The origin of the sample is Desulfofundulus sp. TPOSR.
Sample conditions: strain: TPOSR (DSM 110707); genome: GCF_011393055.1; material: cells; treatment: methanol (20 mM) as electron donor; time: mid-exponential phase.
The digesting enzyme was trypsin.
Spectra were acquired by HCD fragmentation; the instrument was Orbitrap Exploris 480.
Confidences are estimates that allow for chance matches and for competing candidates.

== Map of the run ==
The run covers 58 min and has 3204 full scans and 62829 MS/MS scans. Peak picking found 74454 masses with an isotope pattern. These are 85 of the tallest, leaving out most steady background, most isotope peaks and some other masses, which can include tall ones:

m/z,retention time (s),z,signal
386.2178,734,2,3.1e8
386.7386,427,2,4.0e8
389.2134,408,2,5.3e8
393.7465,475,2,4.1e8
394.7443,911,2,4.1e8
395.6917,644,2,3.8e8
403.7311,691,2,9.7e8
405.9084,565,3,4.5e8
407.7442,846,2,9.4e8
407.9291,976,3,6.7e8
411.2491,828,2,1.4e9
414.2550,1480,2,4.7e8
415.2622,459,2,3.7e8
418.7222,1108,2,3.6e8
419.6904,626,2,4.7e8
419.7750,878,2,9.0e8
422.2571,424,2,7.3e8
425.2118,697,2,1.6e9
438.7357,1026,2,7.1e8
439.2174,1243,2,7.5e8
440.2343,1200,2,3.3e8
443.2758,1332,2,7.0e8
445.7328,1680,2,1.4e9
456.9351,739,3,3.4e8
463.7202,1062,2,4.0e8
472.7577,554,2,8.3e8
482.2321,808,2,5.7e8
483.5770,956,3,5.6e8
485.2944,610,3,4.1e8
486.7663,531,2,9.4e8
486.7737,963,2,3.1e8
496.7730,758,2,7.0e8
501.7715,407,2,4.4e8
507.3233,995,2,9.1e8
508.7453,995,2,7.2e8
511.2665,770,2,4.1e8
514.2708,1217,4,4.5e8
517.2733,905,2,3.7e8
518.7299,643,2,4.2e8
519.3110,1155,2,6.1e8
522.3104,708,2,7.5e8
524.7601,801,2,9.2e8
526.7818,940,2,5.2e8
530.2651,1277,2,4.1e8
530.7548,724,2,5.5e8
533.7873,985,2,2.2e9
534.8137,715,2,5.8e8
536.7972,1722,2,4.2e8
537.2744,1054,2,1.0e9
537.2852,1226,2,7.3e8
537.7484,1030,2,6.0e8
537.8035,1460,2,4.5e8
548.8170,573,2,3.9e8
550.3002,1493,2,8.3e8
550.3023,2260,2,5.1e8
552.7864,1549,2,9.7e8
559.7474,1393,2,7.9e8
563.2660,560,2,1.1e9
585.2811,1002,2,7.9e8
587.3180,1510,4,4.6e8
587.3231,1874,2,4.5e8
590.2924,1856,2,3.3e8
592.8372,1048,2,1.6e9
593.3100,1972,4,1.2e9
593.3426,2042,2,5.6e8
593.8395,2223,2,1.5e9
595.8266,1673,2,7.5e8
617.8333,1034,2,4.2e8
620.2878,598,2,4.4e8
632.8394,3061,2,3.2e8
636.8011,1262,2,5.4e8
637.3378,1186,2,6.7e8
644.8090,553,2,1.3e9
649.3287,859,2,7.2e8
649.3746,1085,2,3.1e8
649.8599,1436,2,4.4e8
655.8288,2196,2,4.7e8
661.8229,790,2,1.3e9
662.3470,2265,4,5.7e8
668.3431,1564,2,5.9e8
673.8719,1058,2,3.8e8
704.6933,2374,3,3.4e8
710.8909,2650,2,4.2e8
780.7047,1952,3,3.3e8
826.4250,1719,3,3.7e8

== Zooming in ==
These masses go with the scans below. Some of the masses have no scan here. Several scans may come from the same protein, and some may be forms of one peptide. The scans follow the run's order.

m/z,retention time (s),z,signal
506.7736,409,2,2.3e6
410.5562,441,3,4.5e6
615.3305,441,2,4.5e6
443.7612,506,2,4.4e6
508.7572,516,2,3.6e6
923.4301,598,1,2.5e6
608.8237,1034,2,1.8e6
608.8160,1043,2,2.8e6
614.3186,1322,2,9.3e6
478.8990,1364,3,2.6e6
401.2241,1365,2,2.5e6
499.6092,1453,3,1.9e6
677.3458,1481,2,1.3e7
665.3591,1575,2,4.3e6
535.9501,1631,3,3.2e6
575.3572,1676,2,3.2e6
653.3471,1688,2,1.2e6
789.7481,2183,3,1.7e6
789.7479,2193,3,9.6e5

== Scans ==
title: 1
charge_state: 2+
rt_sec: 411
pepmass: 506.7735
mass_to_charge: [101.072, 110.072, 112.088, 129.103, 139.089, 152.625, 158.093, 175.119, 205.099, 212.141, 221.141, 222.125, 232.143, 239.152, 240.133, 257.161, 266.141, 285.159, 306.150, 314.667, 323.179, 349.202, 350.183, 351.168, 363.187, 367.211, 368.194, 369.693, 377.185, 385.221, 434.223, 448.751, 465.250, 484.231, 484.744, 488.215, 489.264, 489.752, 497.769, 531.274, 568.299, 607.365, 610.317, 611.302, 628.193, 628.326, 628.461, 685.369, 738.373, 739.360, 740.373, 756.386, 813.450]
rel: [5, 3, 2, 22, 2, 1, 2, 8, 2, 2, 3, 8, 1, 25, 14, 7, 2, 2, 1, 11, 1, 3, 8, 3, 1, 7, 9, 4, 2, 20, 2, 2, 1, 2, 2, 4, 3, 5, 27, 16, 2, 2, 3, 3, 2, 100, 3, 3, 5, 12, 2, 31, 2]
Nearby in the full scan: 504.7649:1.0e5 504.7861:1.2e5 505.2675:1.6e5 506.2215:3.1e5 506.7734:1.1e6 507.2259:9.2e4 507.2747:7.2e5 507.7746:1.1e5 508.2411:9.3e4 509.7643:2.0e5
Call: QKQPPAMGR [high]
From: Iron only hydrogenase large subunit, C-terminal domain (SAMN02745219_01256, A0A1M6EN10, Desulfofundulus thermosubterraneus)
Interpreted peaks: y1+ = 175.119 | y2+ = 232.143 | y3+ = 363.187 | y4+ = 434.223 | y5+ = 531.274 | y5++ = 266.141 | y6+ = 628.326 | y6++ = 314.667 | y7+ = 756.386 | b2+ = 257.161 | b3+ = 385.221 | y1-NH3+ = 158.093 | y6-NH3+ = 611.302 | y6-NH3++ = 306.150 | y7-NH3+ = 739.360 | b2-H2O+ = 239.152 | b2-NH3+ = 240.133 | b3-H2O+ = 367.211 | b3-NH3+ = 368.194 | b4-NH3+ = 465.250 | a1+ = 101.072 | prec-H2O++ = 497.769 | imm(R-NH3) = 112.088

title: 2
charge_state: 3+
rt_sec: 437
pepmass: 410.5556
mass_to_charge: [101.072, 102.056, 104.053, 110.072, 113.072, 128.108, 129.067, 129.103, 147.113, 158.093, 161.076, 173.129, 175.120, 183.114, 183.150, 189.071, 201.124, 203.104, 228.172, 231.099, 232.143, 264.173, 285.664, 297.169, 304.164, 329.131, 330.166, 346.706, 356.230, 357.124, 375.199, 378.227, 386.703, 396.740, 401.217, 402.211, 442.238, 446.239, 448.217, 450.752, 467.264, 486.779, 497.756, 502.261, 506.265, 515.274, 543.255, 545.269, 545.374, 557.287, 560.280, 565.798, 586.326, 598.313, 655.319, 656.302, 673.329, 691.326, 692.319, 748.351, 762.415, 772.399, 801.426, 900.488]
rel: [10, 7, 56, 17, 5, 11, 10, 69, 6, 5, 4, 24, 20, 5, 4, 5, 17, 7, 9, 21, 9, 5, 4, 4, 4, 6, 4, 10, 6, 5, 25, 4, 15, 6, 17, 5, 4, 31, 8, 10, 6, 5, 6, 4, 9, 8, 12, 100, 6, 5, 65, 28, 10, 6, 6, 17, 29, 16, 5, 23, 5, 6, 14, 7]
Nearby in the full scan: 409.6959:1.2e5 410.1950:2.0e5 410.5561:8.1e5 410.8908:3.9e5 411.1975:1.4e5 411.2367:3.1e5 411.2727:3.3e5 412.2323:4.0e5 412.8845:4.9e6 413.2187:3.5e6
Call: VTEVKQPSEGR [high]
From: Iron only hydrogenase large subunit, C-terminal domain (SAMN02745219_01256, A0A1M6EN10, Desulfofundulus thermosubterraneus)
Interpreted peaks: y1+ = 175.120 | y2+ = 232.143 | y4+ = 448.217 | y5+ = 545.269 | y6+ = 673.329 | y7+ = 801.426 | y7++ = 401.217 | y8+ = 900.488 | y8++ = 450.752 | y9++ = 515.274 | y10++ = 565.798 | b2+ = 201.124 | b3+ = 330.166 | y1-NH3+ = 158.093 | y6-H2O+ = 655.319 | y6-NH3+ = 656.302 | y8-NH3++ = 442.238 | y9-H2O++ = 506.265 | y10-NH3++ = 557.287 | b2-H2O+ = 183.114 | a2+ = 173.129 | internal VKQ = 356.230 | imm(Q) = 101.072 | imm(E) = 102.056
Further peaks fit a co-eluting peptide: AGMNAAER (2+), giving b2+ = 129.067 | y2+ = 304.164 | y3+ = 375.199 | y4+ = 446.239 | y5+ = 560.280 | y6+ = 691.326

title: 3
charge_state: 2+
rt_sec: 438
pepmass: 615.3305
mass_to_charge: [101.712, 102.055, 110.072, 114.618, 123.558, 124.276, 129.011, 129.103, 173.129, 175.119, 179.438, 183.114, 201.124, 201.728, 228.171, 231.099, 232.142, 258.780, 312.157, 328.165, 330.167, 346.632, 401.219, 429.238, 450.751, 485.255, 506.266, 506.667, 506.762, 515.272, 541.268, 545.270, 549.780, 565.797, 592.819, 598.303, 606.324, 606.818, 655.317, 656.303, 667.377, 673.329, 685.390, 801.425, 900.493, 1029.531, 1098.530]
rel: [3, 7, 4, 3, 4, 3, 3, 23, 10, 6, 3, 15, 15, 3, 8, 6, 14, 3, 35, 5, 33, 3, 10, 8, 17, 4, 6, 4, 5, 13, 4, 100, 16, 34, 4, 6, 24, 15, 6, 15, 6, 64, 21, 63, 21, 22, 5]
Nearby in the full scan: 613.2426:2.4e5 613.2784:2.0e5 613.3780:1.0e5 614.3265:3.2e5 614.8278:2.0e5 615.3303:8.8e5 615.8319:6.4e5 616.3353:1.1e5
Same neutral mass as scan 2, in a different charge state and at about the same time. The peaks in common include that scan's y5+, y6+, y7+, y7++, y8+, y8++, y9++ and y10++.
Call: VTEVKQPSEGR [high]
From: Iron only hydrogenase large subunit, C-terminal domain (SAMN02745219_01256, A0A1M6EN10, Desulfofundulus thermosubterraneus)
Interpreted peaks: y1+ = 175.119 | y2+ = 232.142 | y5+ = 545.270 | y6+ = 673.329 | y7+ = 801.425 | y7++ = 401.219 | y8+ = 900.493 | y8++ = 450.751 | y9+ = 1029.531 | y9++ = 515.272 | y10++ = 565.797 | b2+ = 201.124 | b3+ = 330.167 | b4+ = 429.238 | b6+ = 685.390 | y6-H2O+ = 655.317 | y6-NH3+ = 656.303 | y6-H2O++ = 328.165 | y9-H2O++ = 506.266 | y9-NH3++ = 506.762 | b2-H2O+ = 183.114 | b3-H2O+ = 312.157 | b6-H2O+ = 667.377 | a2+ = 173.129 | prec-H2O++ = 606.324 | prec-NH3++ = 606.818 | internal VK = 228.171 | internal TE = 231.099 | imm(E) = 102.055

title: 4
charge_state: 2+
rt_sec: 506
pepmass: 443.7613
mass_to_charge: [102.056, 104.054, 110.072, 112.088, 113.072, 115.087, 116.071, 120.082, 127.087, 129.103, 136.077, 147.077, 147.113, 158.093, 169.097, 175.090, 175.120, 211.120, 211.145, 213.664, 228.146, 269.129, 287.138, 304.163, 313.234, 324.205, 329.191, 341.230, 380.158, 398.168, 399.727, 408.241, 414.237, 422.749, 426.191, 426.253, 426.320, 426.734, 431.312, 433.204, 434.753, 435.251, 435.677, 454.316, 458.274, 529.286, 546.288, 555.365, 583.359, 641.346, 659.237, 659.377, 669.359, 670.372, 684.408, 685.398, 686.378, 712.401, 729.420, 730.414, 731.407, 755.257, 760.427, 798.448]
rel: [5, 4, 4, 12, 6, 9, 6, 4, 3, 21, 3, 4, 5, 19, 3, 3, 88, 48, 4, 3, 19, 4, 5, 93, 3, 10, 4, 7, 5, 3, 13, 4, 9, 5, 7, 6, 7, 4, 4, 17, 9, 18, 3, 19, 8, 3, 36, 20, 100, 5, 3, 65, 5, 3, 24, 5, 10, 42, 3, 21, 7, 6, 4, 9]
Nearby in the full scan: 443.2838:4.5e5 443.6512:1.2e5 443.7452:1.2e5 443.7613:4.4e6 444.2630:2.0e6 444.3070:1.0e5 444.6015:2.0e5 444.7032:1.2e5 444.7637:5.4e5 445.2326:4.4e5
Call: ARIIEER [fairly high]
From: Iron only hydrogenase large subunit, C-terminal domain (SAMN02745219_01256, A0A1M6EN10, Desulfofundulus thermosubterraneus)
Interpreted peaks: y1+ = 175.120 | y2+ = 304.163 | y3+ = 433.204 | y4+ = 546.288 | y5+ = 659.377 | y6++ = 408.241 | b2+ = 228.146 | b3+ = 341.230 | b4+ = 454.316 | b5+ = 583.359 | b6+ = 712.401 | y1-NH3+ = 158.093 | y2-NH3+ = 287.138 | y6-NH3+ = 798.448 | y6-NH3++ = 399.727 | b2-NH3+ = 211.120 | b3-NH3+ = 324.205 | a3+ = 313.234 | a4+ = 426.320 | a5+ = 555.365 | a6+ = 684.408 | prec-H2O++ = 434.753 | prec-NH3++ = 435.251 | imm(E) = 102.056 | imm(R-NH3) = 112.088

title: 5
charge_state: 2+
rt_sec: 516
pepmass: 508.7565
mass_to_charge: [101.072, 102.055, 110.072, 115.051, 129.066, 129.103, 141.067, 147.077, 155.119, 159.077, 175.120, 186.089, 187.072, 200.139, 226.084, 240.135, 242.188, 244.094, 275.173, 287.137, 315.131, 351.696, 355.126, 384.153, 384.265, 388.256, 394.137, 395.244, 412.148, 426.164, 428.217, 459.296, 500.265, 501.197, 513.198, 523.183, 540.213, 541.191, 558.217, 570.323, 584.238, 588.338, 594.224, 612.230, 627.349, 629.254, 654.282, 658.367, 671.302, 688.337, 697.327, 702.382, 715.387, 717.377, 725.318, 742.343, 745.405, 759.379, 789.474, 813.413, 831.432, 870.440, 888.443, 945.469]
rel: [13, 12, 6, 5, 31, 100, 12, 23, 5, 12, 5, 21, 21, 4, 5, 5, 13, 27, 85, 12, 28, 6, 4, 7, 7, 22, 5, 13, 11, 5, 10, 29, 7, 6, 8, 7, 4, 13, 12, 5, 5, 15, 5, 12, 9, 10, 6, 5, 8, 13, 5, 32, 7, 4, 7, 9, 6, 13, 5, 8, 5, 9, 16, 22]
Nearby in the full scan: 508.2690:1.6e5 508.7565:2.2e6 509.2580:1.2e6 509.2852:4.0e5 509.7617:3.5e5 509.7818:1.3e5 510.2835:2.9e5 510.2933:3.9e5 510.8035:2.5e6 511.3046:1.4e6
Call: AGGENEAIKAG [high]
From: Iron only hydrogenase large subunit, C-terminal domain (SAMN02745219_01256, A0A1M6EN10, Desulfofundulus thermosubterraneus)
Interpreted peaks: y2+ = 147.077 | y3+ = 275.173 | y4+ = 388.256 | y5+ = 459.296 | y6+ = 588.338 | y7+ = 702.382 | y7++ = 351.696 | y8+ = 831.432 | y9+ = 888.443 | y10+ = 945.469 | b2+ = 129.066 | b3+ = 186.089 | b4+ = 315.131 | b6+ = 558.217 | b7+ = 629.254 | b8+ = 742.343 | b9+ = 870.440 | y6-H2O+ = 570.323 | y8-H2O+ = 813.413 | b5-NH3+ = 412.148 | b6-H2O+ = 540.213 | b6-NH3+ = 541.191 | b7-NH3+ = 612.230 | b8-NH3+ = 725.318 | a2+ = 101.072 | a4+ = 287.137 | internal GG = 115.051 | internal GE-CO = 159.077 | internal GE = 187.072 | internal KA = 200.139 | internal EN-H2O = 226.084 | internal IK = 242.188 | internal EN = 244.094 | internal AIKA = 384.265 | internal NEAI = 428.217 | imm(E) = 102.055

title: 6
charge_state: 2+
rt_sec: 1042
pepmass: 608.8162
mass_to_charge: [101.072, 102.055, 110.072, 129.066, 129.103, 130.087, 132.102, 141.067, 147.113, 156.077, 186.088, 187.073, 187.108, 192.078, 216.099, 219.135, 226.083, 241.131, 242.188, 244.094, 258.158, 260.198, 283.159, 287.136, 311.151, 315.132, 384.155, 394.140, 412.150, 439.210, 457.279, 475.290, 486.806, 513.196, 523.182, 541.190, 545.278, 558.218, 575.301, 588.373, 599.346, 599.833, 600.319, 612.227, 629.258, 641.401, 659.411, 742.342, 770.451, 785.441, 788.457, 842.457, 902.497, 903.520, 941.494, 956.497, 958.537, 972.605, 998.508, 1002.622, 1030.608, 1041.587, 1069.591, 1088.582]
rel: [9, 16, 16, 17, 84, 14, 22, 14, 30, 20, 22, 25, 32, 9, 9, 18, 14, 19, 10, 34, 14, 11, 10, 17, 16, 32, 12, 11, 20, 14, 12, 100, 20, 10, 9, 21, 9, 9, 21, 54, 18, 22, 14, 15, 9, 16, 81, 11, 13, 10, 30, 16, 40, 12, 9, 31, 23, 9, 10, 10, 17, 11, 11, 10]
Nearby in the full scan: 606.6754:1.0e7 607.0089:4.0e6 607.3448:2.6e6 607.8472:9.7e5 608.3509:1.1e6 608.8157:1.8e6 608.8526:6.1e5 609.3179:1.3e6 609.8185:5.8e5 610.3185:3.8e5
Compared with scan 5, this peptide measures about 200.12 Da heavier. Shared peaks include that scan's b2+, b3+, b4+, b6+, b7+ and b8+. Shifted by that mass: that scan's y3+ to 475.290 (y5+ here), y4+ to 588.373 (y6+ here), y5+ to 659.411 (y7+ here), y6+ to 788.457 (y8+ here), y7+ to 902.497 (y9+ here).
Call: AGGENEAIKAGSL [high]
From: Iron only hydrogenase large subunit, C-terminal domain (SAMN02745219_01256, A0A1M6EN10, Desulfofundulus thermosubterraneus)
Interpreted peaks: y1+ = 132.102 | y2+ = 219.135 | y5+ = 475.290 | y6+ = 588.373 | y7+ = 659.411 | y8+ = 788.457 | y9+ = 902.497 | b2+ = 129.066 | b3+ = 186.088 | b4+ = 315.132 | b6+ = 558.218 | b7+ = 629.258 | b8+ = 742.342 | y5-H2O+ = 457.279 | y7-H2O+ = 641.401 | y8-H2O+ = 770.451 | b5-NH3+ = 412.150 | b6-NH3+ = 541.190 | b7-NH3+ = 612.227 | a2+ = 101.072 | a4+ = 287.136 | internal GE = 187.073 | internal AGS = 216.099 | internal EN-H2O = 226.083 | internal IK = 242.188 | internal EN = 244.094 | imm(E) = 102.055

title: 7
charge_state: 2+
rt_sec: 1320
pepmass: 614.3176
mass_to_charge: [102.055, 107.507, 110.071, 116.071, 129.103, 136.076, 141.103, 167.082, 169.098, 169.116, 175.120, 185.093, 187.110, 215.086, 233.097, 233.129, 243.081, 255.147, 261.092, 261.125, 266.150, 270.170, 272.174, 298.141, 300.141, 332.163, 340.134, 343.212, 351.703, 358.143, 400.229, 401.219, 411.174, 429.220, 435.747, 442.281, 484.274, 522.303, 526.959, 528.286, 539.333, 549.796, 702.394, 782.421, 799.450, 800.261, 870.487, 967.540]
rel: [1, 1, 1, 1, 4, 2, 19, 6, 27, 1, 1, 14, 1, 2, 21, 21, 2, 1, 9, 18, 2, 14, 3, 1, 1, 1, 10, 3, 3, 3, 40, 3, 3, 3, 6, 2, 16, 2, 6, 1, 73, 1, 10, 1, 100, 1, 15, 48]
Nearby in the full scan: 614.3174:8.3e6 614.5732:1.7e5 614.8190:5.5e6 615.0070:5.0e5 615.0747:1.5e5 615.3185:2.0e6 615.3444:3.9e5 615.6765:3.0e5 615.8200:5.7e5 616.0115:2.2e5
Call: EMPAPYPVAPR [high]
From: Iron only hydrogenase large subunit, C-terminal domain (SAMN02745219_01256, A0A1M6EN10, Desulfofundulus thermosubterraneus)
Interpreted peaks: y1+ = 175.120 | y2+ = 272.174 | y3+ = 343.212 | y4+ = 442.281 | y5+ = 539.333 | y5++ = 270.170 | y6+ = 702.394 | y6++ = 351.703 | y7+ = 799.450 | y7++ = 400.229 | y8+ = 870.487 | y8++ = 435.747 | y9+ = 967.540 | y9++ = 484.274 | y10++ = 549.796 | b2+ = 261.092 | b3+ = 358.143 | y2-NH3+ = 255.147 | y5-NH3+ = 522.303 | y7-NH3+ = 782.421 | b2-H2O+ = 243.081 | b3-H2O+ = 340.134 | b4-H2O+ = 411.174 | a1+ = 102.055 | a2+ = 233.097 | internal PA-CO = 141.103 | internal PA = 169.098 | internal PY-CO = 233.129 | internal PY = 261.125 | internal PAP = 266.150 | internal MPA = 300.141 | internal APY = 332.163 | internal PYPVA = 528.286 | imm(Y) = 136.076

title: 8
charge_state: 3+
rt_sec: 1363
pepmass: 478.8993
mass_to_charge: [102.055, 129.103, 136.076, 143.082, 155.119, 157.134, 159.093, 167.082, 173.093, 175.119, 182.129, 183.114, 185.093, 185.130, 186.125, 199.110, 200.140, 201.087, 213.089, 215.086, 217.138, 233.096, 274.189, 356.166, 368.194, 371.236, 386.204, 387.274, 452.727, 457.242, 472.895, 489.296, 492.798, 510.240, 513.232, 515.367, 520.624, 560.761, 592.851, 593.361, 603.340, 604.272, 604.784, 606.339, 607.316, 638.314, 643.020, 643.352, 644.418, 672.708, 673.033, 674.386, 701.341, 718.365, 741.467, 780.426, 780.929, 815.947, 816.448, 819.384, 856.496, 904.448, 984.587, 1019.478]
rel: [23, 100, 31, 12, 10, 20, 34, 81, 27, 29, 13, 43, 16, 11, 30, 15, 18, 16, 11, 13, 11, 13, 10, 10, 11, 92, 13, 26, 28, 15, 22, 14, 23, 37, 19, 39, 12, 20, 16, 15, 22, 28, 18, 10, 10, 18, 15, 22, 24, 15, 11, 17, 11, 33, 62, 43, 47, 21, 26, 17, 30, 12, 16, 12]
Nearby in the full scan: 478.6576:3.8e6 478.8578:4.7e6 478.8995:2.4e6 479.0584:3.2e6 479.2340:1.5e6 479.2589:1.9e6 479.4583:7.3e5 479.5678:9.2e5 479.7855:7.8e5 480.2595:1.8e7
Call: QVSTDWDNWKR [high]
From: DUF3243 domain-containing protein (SAMN02745219_01740, A0A1M6GHW1, Desulfofundulus thermosubterraneus)
Interpreted peaks: y1+ = 175.119 | y3+ = 489.296 | y4+ = 603.340 | y5+ = 718.365 | y6+ = 904.448 | y6++ = 452.727 | y7+ = 1019.478 | y7++ = 510.240 | y8++ = 560.761 | y9++ = 604.272 | y5-NH3+ = 701.341 | b5-H2O+ = 513.232 | a2+ = 200.140 | prec-H2O+++ = 472.895 | imm(W) = 159.093

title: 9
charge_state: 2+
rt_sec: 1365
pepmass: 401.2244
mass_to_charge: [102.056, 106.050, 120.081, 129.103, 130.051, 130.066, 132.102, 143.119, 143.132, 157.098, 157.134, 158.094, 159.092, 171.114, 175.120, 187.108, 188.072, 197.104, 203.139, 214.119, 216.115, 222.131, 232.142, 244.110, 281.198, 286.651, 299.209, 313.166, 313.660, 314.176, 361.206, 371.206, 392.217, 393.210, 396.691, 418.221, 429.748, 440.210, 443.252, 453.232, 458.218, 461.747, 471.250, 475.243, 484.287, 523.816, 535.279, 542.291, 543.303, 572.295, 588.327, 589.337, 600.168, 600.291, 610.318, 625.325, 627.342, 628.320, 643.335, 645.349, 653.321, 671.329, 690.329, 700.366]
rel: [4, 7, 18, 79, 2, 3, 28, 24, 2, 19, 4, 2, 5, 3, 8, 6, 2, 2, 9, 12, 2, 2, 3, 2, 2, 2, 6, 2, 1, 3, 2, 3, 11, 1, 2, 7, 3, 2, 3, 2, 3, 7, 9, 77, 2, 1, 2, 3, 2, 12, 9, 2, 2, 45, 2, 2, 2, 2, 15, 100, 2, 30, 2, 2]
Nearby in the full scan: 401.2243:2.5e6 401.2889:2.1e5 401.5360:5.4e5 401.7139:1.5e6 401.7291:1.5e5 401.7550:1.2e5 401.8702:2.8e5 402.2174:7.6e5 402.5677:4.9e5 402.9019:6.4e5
Call: GVGIGWGR [high]
From: Iron only hydrogenase large subunit, C-terminal domain (SAMN02745219_01256, A0A1M6EN10, Desulfofundulus thermosubterraneus)
Interpreted peaks: y1+ = 175.120 | y2+ = 232.142 | y3+ = 418.221 | y4+ = 475.243 | y5+ = 588.327 | y6+ = 645.349 | b2+ = 157.098 | b3+ = 214.119 | y1-NH3+ = 158.094 | y4-NH3+ = 458.218 | y6-NH3+ = 628.320 | a2+ = 129.103 | prec-H2O++ = 392.217 | internal GI-CO = 143.119 | internal GI = 171.114 | internal GW-CO = 216.115 | internal GW = 244.110 | imm(W) = 159.092

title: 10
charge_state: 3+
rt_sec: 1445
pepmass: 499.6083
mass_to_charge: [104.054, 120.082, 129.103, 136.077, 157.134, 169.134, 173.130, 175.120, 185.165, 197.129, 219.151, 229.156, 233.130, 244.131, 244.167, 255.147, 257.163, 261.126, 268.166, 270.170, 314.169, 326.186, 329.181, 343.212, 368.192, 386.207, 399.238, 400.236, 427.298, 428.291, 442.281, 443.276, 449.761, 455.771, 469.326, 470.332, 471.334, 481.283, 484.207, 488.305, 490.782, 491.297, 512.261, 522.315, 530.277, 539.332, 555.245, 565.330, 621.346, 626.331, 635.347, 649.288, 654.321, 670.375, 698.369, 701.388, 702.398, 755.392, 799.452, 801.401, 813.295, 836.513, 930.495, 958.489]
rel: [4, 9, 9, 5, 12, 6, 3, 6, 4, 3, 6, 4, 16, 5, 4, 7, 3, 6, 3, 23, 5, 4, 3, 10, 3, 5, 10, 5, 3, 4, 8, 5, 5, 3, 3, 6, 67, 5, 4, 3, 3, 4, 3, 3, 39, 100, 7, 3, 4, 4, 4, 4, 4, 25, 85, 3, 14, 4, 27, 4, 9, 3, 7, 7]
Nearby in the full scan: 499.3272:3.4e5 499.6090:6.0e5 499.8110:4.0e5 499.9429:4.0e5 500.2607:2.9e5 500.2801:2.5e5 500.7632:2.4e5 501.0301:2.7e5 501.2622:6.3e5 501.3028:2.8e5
Compared with scan 7, the neutral mass is about 269.18 Da heavier. Shared peaks include that scan's y1+, y3+, y4+, y5+, y5++, y6+ and y7+. Shifted by that mass: that scan's b2+ to 530.277 (b4+ here).
Call: RLEMPAPYPVAPR [high]
From: Iron only hydrogenase large subunit, C-terminal domain (SAMN02745219_01256, A0A1M6EN10, Desulfofundulus thermosubterraneus)
Interpreted peaks: y1+ = 175.120 | y3+ = 343.212 | y4+ = 442.281 | y5+ = 539.332 | y5++ = 270.170 | y6+ = 702.398 | y7+ = 799.452 | b3+ = 399.238 | b4+ = 530.277 | b5++ = 314.169 | b6+ = 698.369 | b8+ = 958.489 | y2-NH3+ = 255.147 | y3-NH3+ = 326.186 | a6+ = 670.375 | a8+ = 930.495 | internal PV-CO = 169.134 | internal PV = 197.129 | internal PY-CO = 233.130 | internal PY = 261.126 | internal PVA = 268.166 | imm(M) = 104.054 | imm(Y) = 136.077

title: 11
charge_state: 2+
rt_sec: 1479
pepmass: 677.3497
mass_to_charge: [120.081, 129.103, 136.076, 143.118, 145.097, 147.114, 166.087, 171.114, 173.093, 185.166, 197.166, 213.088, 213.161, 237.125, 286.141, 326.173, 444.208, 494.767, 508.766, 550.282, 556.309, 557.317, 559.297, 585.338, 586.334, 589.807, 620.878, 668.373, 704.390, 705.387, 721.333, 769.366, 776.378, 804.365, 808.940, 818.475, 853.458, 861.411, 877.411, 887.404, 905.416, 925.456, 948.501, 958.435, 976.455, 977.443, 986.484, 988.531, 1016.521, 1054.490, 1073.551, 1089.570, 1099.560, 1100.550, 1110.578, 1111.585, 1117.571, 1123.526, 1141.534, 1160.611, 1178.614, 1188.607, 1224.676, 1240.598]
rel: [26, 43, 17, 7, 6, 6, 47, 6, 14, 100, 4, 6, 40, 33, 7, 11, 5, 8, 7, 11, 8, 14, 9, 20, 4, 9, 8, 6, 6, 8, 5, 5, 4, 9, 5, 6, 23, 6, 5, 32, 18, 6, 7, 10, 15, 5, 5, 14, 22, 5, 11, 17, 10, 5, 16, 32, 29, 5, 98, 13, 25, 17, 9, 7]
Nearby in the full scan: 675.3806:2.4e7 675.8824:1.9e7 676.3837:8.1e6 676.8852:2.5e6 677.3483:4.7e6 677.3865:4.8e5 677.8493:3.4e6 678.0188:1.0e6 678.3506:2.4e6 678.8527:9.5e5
Call: LVSERPGNYTAF [high]
From: DUF3243 domain-containing protein (SAMN02745219_01740, A0A1M6GHW1, Desulfofundulus thermosubterraneus)
Interpreted peaks: y1+ = 166.087 | y2+ = 237.125 | y8+ = 925.456 | y10+ = 1141.534 | y11+ = 1240.598 | b2+ = 213.161 | b5+ = 585.338 | b8+ = 853.458 | b9+ = 1016.521 | b9++ = 508.766 | b10+ = 1117.571 | b11+ = 1188.607 | y10-H2O+ = 1123.526 | b10-H2O+ = 1099.560 | b10-NH3+ = 1100.550 | b10-H2O++ = 550.282 | a2+ = 185.166 | a9+ = 988.531 | a10+ = 1089.570 | a11+ = 1160.611 | internal TA-CO = 145.097 | internal TA = 173.093 | imm(F) = 120.081 | imm(Y) = 136.076

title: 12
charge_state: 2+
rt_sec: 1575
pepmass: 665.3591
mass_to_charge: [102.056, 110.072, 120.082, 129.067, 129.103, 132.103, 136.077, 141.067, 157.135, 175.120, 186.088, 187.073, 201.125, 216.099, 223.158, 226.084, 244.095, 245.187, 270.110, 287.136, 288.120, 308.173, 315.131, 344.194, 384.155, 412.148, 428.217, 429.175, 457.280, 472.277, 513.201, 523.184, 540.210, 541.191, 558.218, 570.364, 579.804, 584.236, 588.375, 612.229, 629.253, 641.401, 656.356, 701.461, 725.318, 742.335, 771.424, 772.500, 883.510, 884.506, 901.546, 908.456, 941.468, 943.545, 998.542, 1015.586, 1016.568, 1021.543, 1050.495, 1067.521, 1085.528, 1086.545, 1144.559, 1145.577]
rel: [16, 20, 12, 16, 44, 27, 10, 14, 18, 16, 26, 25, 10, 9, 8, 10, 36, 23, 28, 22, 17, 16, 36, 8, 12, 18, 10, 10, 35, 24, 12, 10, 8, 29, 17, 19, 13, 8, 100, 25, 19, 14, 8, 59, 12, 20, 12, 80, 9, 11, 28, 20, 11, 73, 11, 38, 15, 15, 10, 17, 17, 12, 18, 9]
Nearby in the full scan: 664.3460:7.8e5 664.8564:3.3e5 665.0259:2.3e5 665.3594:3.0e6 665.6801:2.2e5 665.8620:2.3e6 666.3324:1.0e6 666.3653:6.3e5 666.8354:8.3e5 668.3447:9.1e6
Against scan 6, this peptide measures about 113.09 Da heavier. The peaks in common include that scan's b2+, b3+, b4+, b6+, b7+, b8+ and y1+. Moved by the same mass: scan 6's y5+ to 588.375 (y6+ here), y6+ to 701.461 (y7+ here), y7+ to 772.500 (y8+ here), y8+ to 901.546 (y9+ here), y9+ to 1015.586 (y10+ here).
Call: AGGENEAIKAGSLL [high]
From: Iron only hydrogenase large subunit, C-terminal domain (SAMN02745219_01256, A0A1M6EN10, Desulfofundulus thermosubterraneus)
Interpreted peaks: y1+ = 132.103 | y2+ = 245.187 | y6+ = 588.375 | y7+ = 701.461 | y8+ = 772.500 | y9+ = 901.546 | y10+ = 1015.586 | b2+ = 129.067 | b3+ = 186.088 | b4+ = 315.131 | b5+ = 429.175 | b6+ = 558.218 | b7+ = 629.253 | b8+ = 742.335 | b10+ = 941.468 | b12+ = 1085.528 | y6-H2O+ = 570.364 | y9-NH3+ = 884.506 | b5-NH3+ = 412.148 | b6-H2O+ = 540.210 | b6-NH3+ = 541.191 | b7-NH3+ = 612.229 | b8-NH3+ = 725.318 | b12-H2O+ = 1067.521 | a4+ = 287.136 | prec-H2O++ = 656.356 | internal GE = 187.073 | internal SL = 201.125 | internal AGS = 216.099 | internal EN-H2O = 226.084 | internal EN = 244.095 | internal KAGS = 344.194 | internal NEAI = 428.217 | imm(E) = 102.056

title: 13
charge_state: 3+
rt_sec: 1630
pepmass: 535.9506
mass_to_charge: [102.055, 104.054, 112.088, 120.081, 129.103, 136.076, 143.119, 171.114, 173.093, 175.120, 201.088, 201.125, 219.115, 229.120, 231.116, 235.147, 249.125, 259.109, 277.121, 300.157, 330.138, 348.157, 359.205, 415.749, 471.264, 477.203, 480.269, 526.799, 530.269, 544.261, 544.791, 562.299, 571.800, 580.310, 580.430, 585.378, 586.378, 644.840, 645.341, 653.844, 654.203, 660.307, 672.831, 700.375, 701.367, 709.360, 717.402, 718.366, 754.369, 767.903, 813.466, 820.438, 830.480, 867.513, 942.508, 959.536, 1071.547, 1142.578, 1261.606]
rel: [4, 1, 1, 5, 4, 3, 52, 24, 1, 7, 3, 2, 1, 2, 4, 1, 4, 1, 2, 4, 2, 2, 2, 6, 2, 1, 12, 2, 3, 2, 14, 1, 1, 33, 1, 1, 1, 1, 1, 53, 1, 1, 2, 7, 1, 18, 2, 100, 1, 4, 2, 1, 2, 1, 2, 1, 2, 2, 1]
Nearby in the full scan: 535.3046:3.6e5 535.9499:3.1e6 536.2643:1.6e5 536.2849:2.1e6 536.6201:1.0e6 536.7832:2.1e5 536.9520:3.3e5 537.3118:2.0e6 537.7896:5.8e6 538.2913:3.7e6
Call: AVEFAEELGISRER [high]
From: DUF3243 domain-containing protein (SAMN02745219_01740, A0A1M6GHW1, Desulfofundulus thermosubterraneus)
Interpreted peaks: y1+ = 175.120 | y6+ = 717.402 | y6++ = 359.205 | y7++ = 415.749 | y8+ = 959.536 | y8++ = 480.269 | y9++ = 544.791 | y10++ = 580.310 | y11++ = 653.844 | y12++ = 718.366 | y13++ = 767.903 | b2+ = 171.114 | b3+ = 300.157 | y6-NH3+ = 700.375 | y7-NH3+ = 813.466 | y8-NH3+ = 942.508 | y8-H2O++ = 471.264 | y9-NH3+ = 1071.547 | y10-NH3+ = 1142.578 | y10-NH3++ = 571.800 | y11-H2O++ = 644.840 | y12-H2O++ = 709.360 | a2+ = 143.119 | prec-NH3+++ = 530.269 | internal AE-CO = 173.093 | internal AE = 201.088 | internal IS = 201.125 | internal FA = 219.115 | internal VE = 229.120 | internal EF-CO = 249.125 | internal EF-H2O = 259.109 | internal EF = 277.121 | internal EFA = 348.157 | internal EFAE = 477.203 | imm(E) = 102.055 | imm(R-NH3) = 112.088 | imm(F) = 120.081 | y11-H2O++ isotope = 645.341

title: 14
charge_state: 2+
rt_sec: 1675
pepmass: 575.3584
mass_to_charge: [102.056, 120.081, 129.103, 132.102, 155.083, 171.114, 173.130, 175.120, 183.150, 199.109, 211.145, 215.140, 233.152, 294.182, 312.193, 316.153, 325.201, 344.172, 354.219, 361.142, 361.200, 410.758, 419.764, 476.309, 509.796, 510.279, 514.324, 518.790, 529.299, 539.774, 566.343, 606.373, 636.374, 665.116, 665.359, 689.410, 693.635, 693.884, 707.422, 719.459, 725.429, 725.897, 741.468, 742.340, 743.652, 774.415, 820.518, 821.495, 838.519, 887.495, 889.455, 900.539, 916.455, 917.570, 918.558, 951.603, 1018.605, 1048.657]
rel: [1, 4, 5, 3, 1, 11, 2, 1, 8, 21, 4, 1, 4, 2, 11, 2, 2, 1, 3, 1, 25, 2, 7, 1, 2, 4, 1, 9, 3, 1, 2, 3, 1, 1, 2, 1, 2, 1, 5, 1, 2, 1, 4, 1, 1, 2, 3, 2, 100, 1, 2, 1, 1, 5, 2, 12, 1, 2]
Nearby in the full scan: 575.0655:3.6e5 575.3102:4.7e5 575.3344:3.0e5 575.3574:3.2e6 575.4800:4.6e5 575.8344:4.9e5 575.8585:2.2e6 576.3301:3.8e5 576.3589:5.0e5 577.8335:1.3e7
Call: TPIPARPALTL [fairly high]; alternatively TPIPARAPLTL [very low]
The peaks leave doubt about the order of one residue pair.
From: Iron only hydrogenase large subunit, C-terminal domain (SAMN02745219_01256, A0A1M6EN10, Desulfofundulus thermosubterraneus)
Interpreted peaks for the leading candidate: y1+ = 132.102 | y2+ = 233.152 | y5+ = 514.324 | y7+ = 741.468 | y8+ = 838.519 | y8++ = 419.764 | y9+ = 951.603 | y9++ = 476.309 | y10+ = 1048.657 | b2+ = 199.109 | b3+ = 312.193 | b6+ = 636.374 | b9+ = 917.570 | b10+ = 1018.605 | y2-H2O+ = 215.140 | y8-H2O+ = 820.518 | y8-NH3+ = 821.495 | y8-H2O++ = 410.758 | b3-H2O+ = 294.182 | b9-NH3+ = 900.539 | a2+ = 171.114 | prec-H2O++ = 566.343 | internal PI-CO = 183.150 | internal PI = 211.145 | internal PAR = 325.201 | internal PARPAL = 606.373

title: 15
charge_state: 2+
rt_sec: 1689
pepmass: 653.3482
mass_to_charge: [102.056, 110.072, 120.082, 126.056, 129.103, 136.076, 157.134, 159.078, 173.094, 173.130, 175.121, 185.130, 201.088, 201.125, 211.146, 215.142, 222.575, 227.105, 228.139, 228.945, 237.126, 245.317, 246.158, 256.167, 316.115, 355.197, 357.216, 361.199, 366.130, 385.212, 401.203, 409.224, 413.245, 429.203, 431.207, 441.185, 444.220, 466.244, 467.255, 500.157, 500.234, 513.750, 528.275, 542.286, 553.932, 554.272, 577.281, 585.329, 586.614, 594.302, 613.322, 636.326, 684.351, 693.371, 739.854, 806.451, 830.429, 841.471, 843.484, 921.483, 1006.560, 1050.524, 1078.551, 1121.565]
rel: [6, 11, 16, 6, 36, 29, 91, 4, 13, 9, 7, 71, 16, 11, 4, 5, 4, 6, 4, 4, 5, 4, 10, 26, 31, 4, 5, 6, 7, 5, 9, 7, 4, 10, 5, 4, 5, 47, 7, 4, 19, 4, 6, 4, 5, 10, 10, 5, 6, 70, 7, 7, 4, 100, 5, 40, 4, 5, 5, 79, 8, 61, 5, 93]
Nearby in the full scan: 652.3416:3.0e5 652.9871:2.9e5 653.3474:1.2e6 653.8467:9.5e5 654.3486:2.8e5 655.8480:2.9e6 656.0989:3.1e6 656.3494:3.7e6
Call: ALAEDIVQGYAR [high]
From: Iron only hydrogenase large subunit, C-terminal domain (SAMN02745219_01256, A0A1M6EN10, Desulfofundulus thermosubterraneus)
Interpreted peaks: y1+ = 175.121 | y2+ = 246.158 | y3+ = 409.224 | y4+ = 466.244 | y5+ = 594.302 | y6+ = 693.371 | y7+ = 806.451 | y8+ = 921.483 | y9+ = 1050.524 | y10+ = 1121.565 | b2+ = 185.130 | b3+ = 256.167 | b4+ = 385.212 | b5+ = 500.234 | b6+ = 613.322 | y5-NH3+ = 577.281 | a2+ = 157.134 | a4+ = 357.216 | a6+ = 585.329 | internal AE-CO = 173.094 | internal AE = 201.088 | internal AED = 316.115 | internal LAED = 429.203 | imm(E) = 102.056 | imm(Y) = 136.076

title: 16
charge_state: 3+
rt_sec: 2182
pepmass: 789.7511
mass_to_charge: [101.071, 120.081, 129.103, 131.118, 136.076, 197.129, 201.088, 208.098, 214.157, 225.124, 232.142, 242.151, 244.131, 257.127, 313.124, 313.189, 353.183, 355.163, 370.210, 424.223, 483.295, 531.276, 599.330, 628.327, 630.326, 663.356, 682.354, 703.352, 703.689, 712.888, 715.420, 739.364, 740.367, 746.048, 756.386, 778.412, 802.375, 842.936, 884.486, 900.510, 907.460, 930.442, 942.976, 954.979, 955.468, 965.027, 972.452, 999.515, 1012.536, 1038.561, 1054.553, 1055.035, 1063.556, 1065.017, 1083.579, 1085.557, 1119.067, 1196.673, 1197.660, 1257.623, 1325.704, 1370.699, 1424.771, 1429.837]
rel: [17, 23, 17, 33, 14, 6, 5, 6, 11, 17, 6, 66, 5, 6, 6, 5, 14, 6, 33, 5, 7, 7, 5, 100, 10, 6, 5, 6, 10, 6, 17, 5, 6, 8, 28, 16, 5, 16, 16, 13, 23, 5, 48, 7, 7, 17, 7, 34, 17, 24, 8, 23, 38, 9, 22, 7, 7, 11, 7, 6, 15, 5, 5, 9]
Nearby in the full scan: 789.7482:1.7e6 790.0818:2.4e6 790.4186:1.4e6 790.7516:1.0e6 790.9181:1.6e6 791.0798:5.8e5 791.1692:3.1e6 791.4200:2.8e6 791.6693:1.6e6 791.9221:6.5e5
Compared with scan 1, this peptide measures about 1354.70 Da heavier. Shared peaks include scan 1's y2+, y5+, y6+ and y7+.
Call: LQQLAEEMVELAQKQPPAMGR [high]
From: Iron only hydrogenase large subunit, C-terminal domain (SAMN02745219_01256, A0A1M6EN10, Desulfofundulus thermosubterraneus)
Interpreted peaks: y2+ = 232.142 | y5+ = 531.276 | y6+ = 628.327 | y7+ = 756.386 | y8+ = 884.486 | y9+ = 1012.536 | y10+ = 1083.579 | y11+ = 1196.673 | y12+ = 1325.704 | y12++ = 663.356 | y13+ = 1424.771 | y13++ = 712.888 | y14++ = 778.412 | y15++ = 842.936 | y16++ = 907.460 | y17++ = 942.976 | y18++ = 999.515 | y19++ = 1063.556 | b2+ = 242.151 | b3+ = 370.210 | b4+ = 483.295 | y7-NH3+ = 739.364 | y19-H2O++ = 1054.553 | y19-NH3++ = 1055.035 | y20-NH3++ = 1119.067 | b2-NH3+ = 225.124 | b3-NH3+ = 353.183 | a2+ = 214.157 | internal AE = 201.088 | internal QQ = 257.127 | internal QLA = 313.189 | imm(Q) = 101.071

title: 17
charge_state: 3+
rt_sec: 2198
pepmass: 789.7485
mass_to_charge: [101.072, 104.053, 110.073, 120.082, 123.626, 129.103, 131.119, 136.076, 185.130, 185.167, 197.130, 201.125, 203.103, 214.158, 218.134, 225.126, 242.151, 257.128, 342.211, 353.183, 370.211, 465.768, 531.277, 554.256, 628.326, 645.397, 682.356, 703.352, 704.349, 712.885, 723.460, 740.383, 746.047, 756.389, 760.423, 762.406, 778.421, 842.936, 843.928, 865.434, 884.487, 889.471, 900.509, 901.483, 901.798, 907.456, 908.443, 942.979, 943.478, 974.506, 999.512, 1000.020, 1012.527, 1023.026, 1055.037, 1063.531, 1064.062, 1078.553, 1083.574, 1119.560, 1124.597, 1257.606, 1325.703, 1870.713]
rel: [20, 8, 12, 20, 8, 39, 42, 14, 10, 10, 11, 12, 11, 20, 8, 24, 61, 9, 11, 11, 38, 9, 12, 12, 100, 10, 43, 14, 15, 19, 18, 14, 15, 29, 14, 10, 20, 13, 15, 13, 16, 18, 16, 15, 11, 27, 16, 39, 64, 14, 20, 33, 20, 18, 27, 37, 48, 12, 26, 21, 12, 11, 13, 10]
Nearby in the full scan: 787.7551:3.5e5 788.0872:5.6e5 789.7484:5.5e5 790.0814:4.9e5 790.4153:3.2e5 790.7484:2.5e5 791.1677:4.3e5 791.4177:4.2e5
Same precursor as scan 16 and at about the same time. The peaks in common include that scan's y10+, y12+, y13++, y14++, y15++, y16++, y17++ and y18++.
Call: LQQLAEEMVELAQKQPPAMGR [high]
From: Iron only hydrogenase large subunit, C-terminal domain (SAMN02745219_01256, A0A1M6EN10, Desulfofundulus thermosubterraneus)
Interpreted peaks: y5+ = 531.277 | y6+ = 628.326 | y7+ = 756.389 | y8+ = 884.487 | y9+ = 1012.527 | y10+ = 1083.574 | y12+ = 1325.703 | y13++ = 712.885 | y14++ = 778.421 | y15++ = 842.936 | y16++ = 907.456 | y17++ = 942.979 | y18++ = 999.512 | y19++ = 1063.531 | b2+ = 242.151 | b3+ = 370.211 | b8+ = 943.478 | y19-NH3++ = 1055.037 | b2-NH3+ = 225.126 | b3-NH3+ = 353.183 | a2+ = 214.158 | a3+ = 342.211 | internal LA = 185.130 | internal QQ = 257.128 | imm(Q) = 101.072 | imm(M) = 104.053 | y18++ isotope = 1000.020

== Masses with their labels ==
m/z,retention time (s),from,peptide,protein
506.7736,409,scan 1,QKQPPAMGR,"Iron only hydrogenase large subunit, C-terminal domain (A0A1M6EN10)"
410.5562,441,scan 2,VTEVKQPSEGR,"Iron only hydrogenase large subunit, C-terminal domain (A0A1M6EN10)"
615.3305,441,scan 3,VTEVKQPSEGR,"Iron only hydrogenase large subunit, C-terminal domain (A0A1M6EN10)"
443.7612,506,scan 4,ARIIEER,"Iron only hydrogenase large subunit, C-terminal domain (A0A1M6EN10)"
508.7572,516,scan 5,AGGENEAIKAG,"Iron only hydrogenase large subunit, C-terminal domain (A0A1M6EN10)"
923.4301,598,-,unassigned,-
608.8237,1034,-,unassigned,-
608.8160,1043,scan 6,AGGENEAIKAGSL,"Iron only hydrogenase large subunit, C-terminal domain (A0A1M6EN10)"
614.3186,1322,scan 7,EMPAPYPVAPR,"Iron only hydrogenase large subunit, C-terminal domain (A0A1M6EN10)"
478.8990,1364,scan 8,QVSTDWDNWKR,DUF3243 domain-containing protein (A0A1M6GHW1)
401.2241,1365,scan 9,GVGIGWGR,"Iron only hydrogenase large subunit, C-terminal domain (A0A1M6EN10)"
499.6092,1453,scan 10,RLEMPAPYPVAPR,"Iron only hydrogenase large subunit, C-terminal domain (A0A1M6EN10)"
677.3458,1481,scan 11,LVSERPGNYTAF,DUF3243 domain-containing protein (A0A1M6GHW1)
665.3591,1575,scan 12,AGGENEAIKAGSLL,"Iron only hydrogenase large subunit, C-terminal domain (A0A1M6EN10)"
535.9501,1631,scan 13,AVEFAEELGISRER,DUF3243 domain-containing protein (A0A1M6GHW1)
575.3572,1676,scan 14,TPIPARPALTL,"Iron only hydrogenase large subunit, C-terminal domain (A0A1M6EN10)"
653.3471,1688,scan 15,ALAEDIVQGYAR,"Iron only hydrogenase large subunit, C-terminal domain (A0A1M6EN10)"
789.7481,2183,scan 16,LQQLAEEMVELAQKQPPAMGR,"Iron only hydrogenase large subunit, C-terminal domain (A0A1M6EN10)"
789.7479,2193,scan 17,LQQLAEEMVELAQKQPPAMGR,"Iron only hydrogenase large subunit, C-terminal domain (A0A1M6EN10)"

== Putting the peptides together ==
- Scans 1, 2, 3, 4, 5, 6, 7, 9, 10, 12, 14, 15, 16 and 17: 12 peptides of Iron only hydrogenase large subunit, C-terminal domain (SAMN02745219_01256, A0A1M6EN10, Desulfofundulus thermosubterraneus). These scans cover residues 37-43, 200-210, 229-241, 244-265, 343-353, 389-400 and 412-432 of its 445 residues.
- Scans 8, 11 and 13: 3 peptides of DUF3243 domain-containing protein (SAMN02745219_01740, A0A1M6GHW1, Desulfofundulus thermosubterraneus). These scans cover residues 5-15, 20-33 and 81-92 of its 92 residues.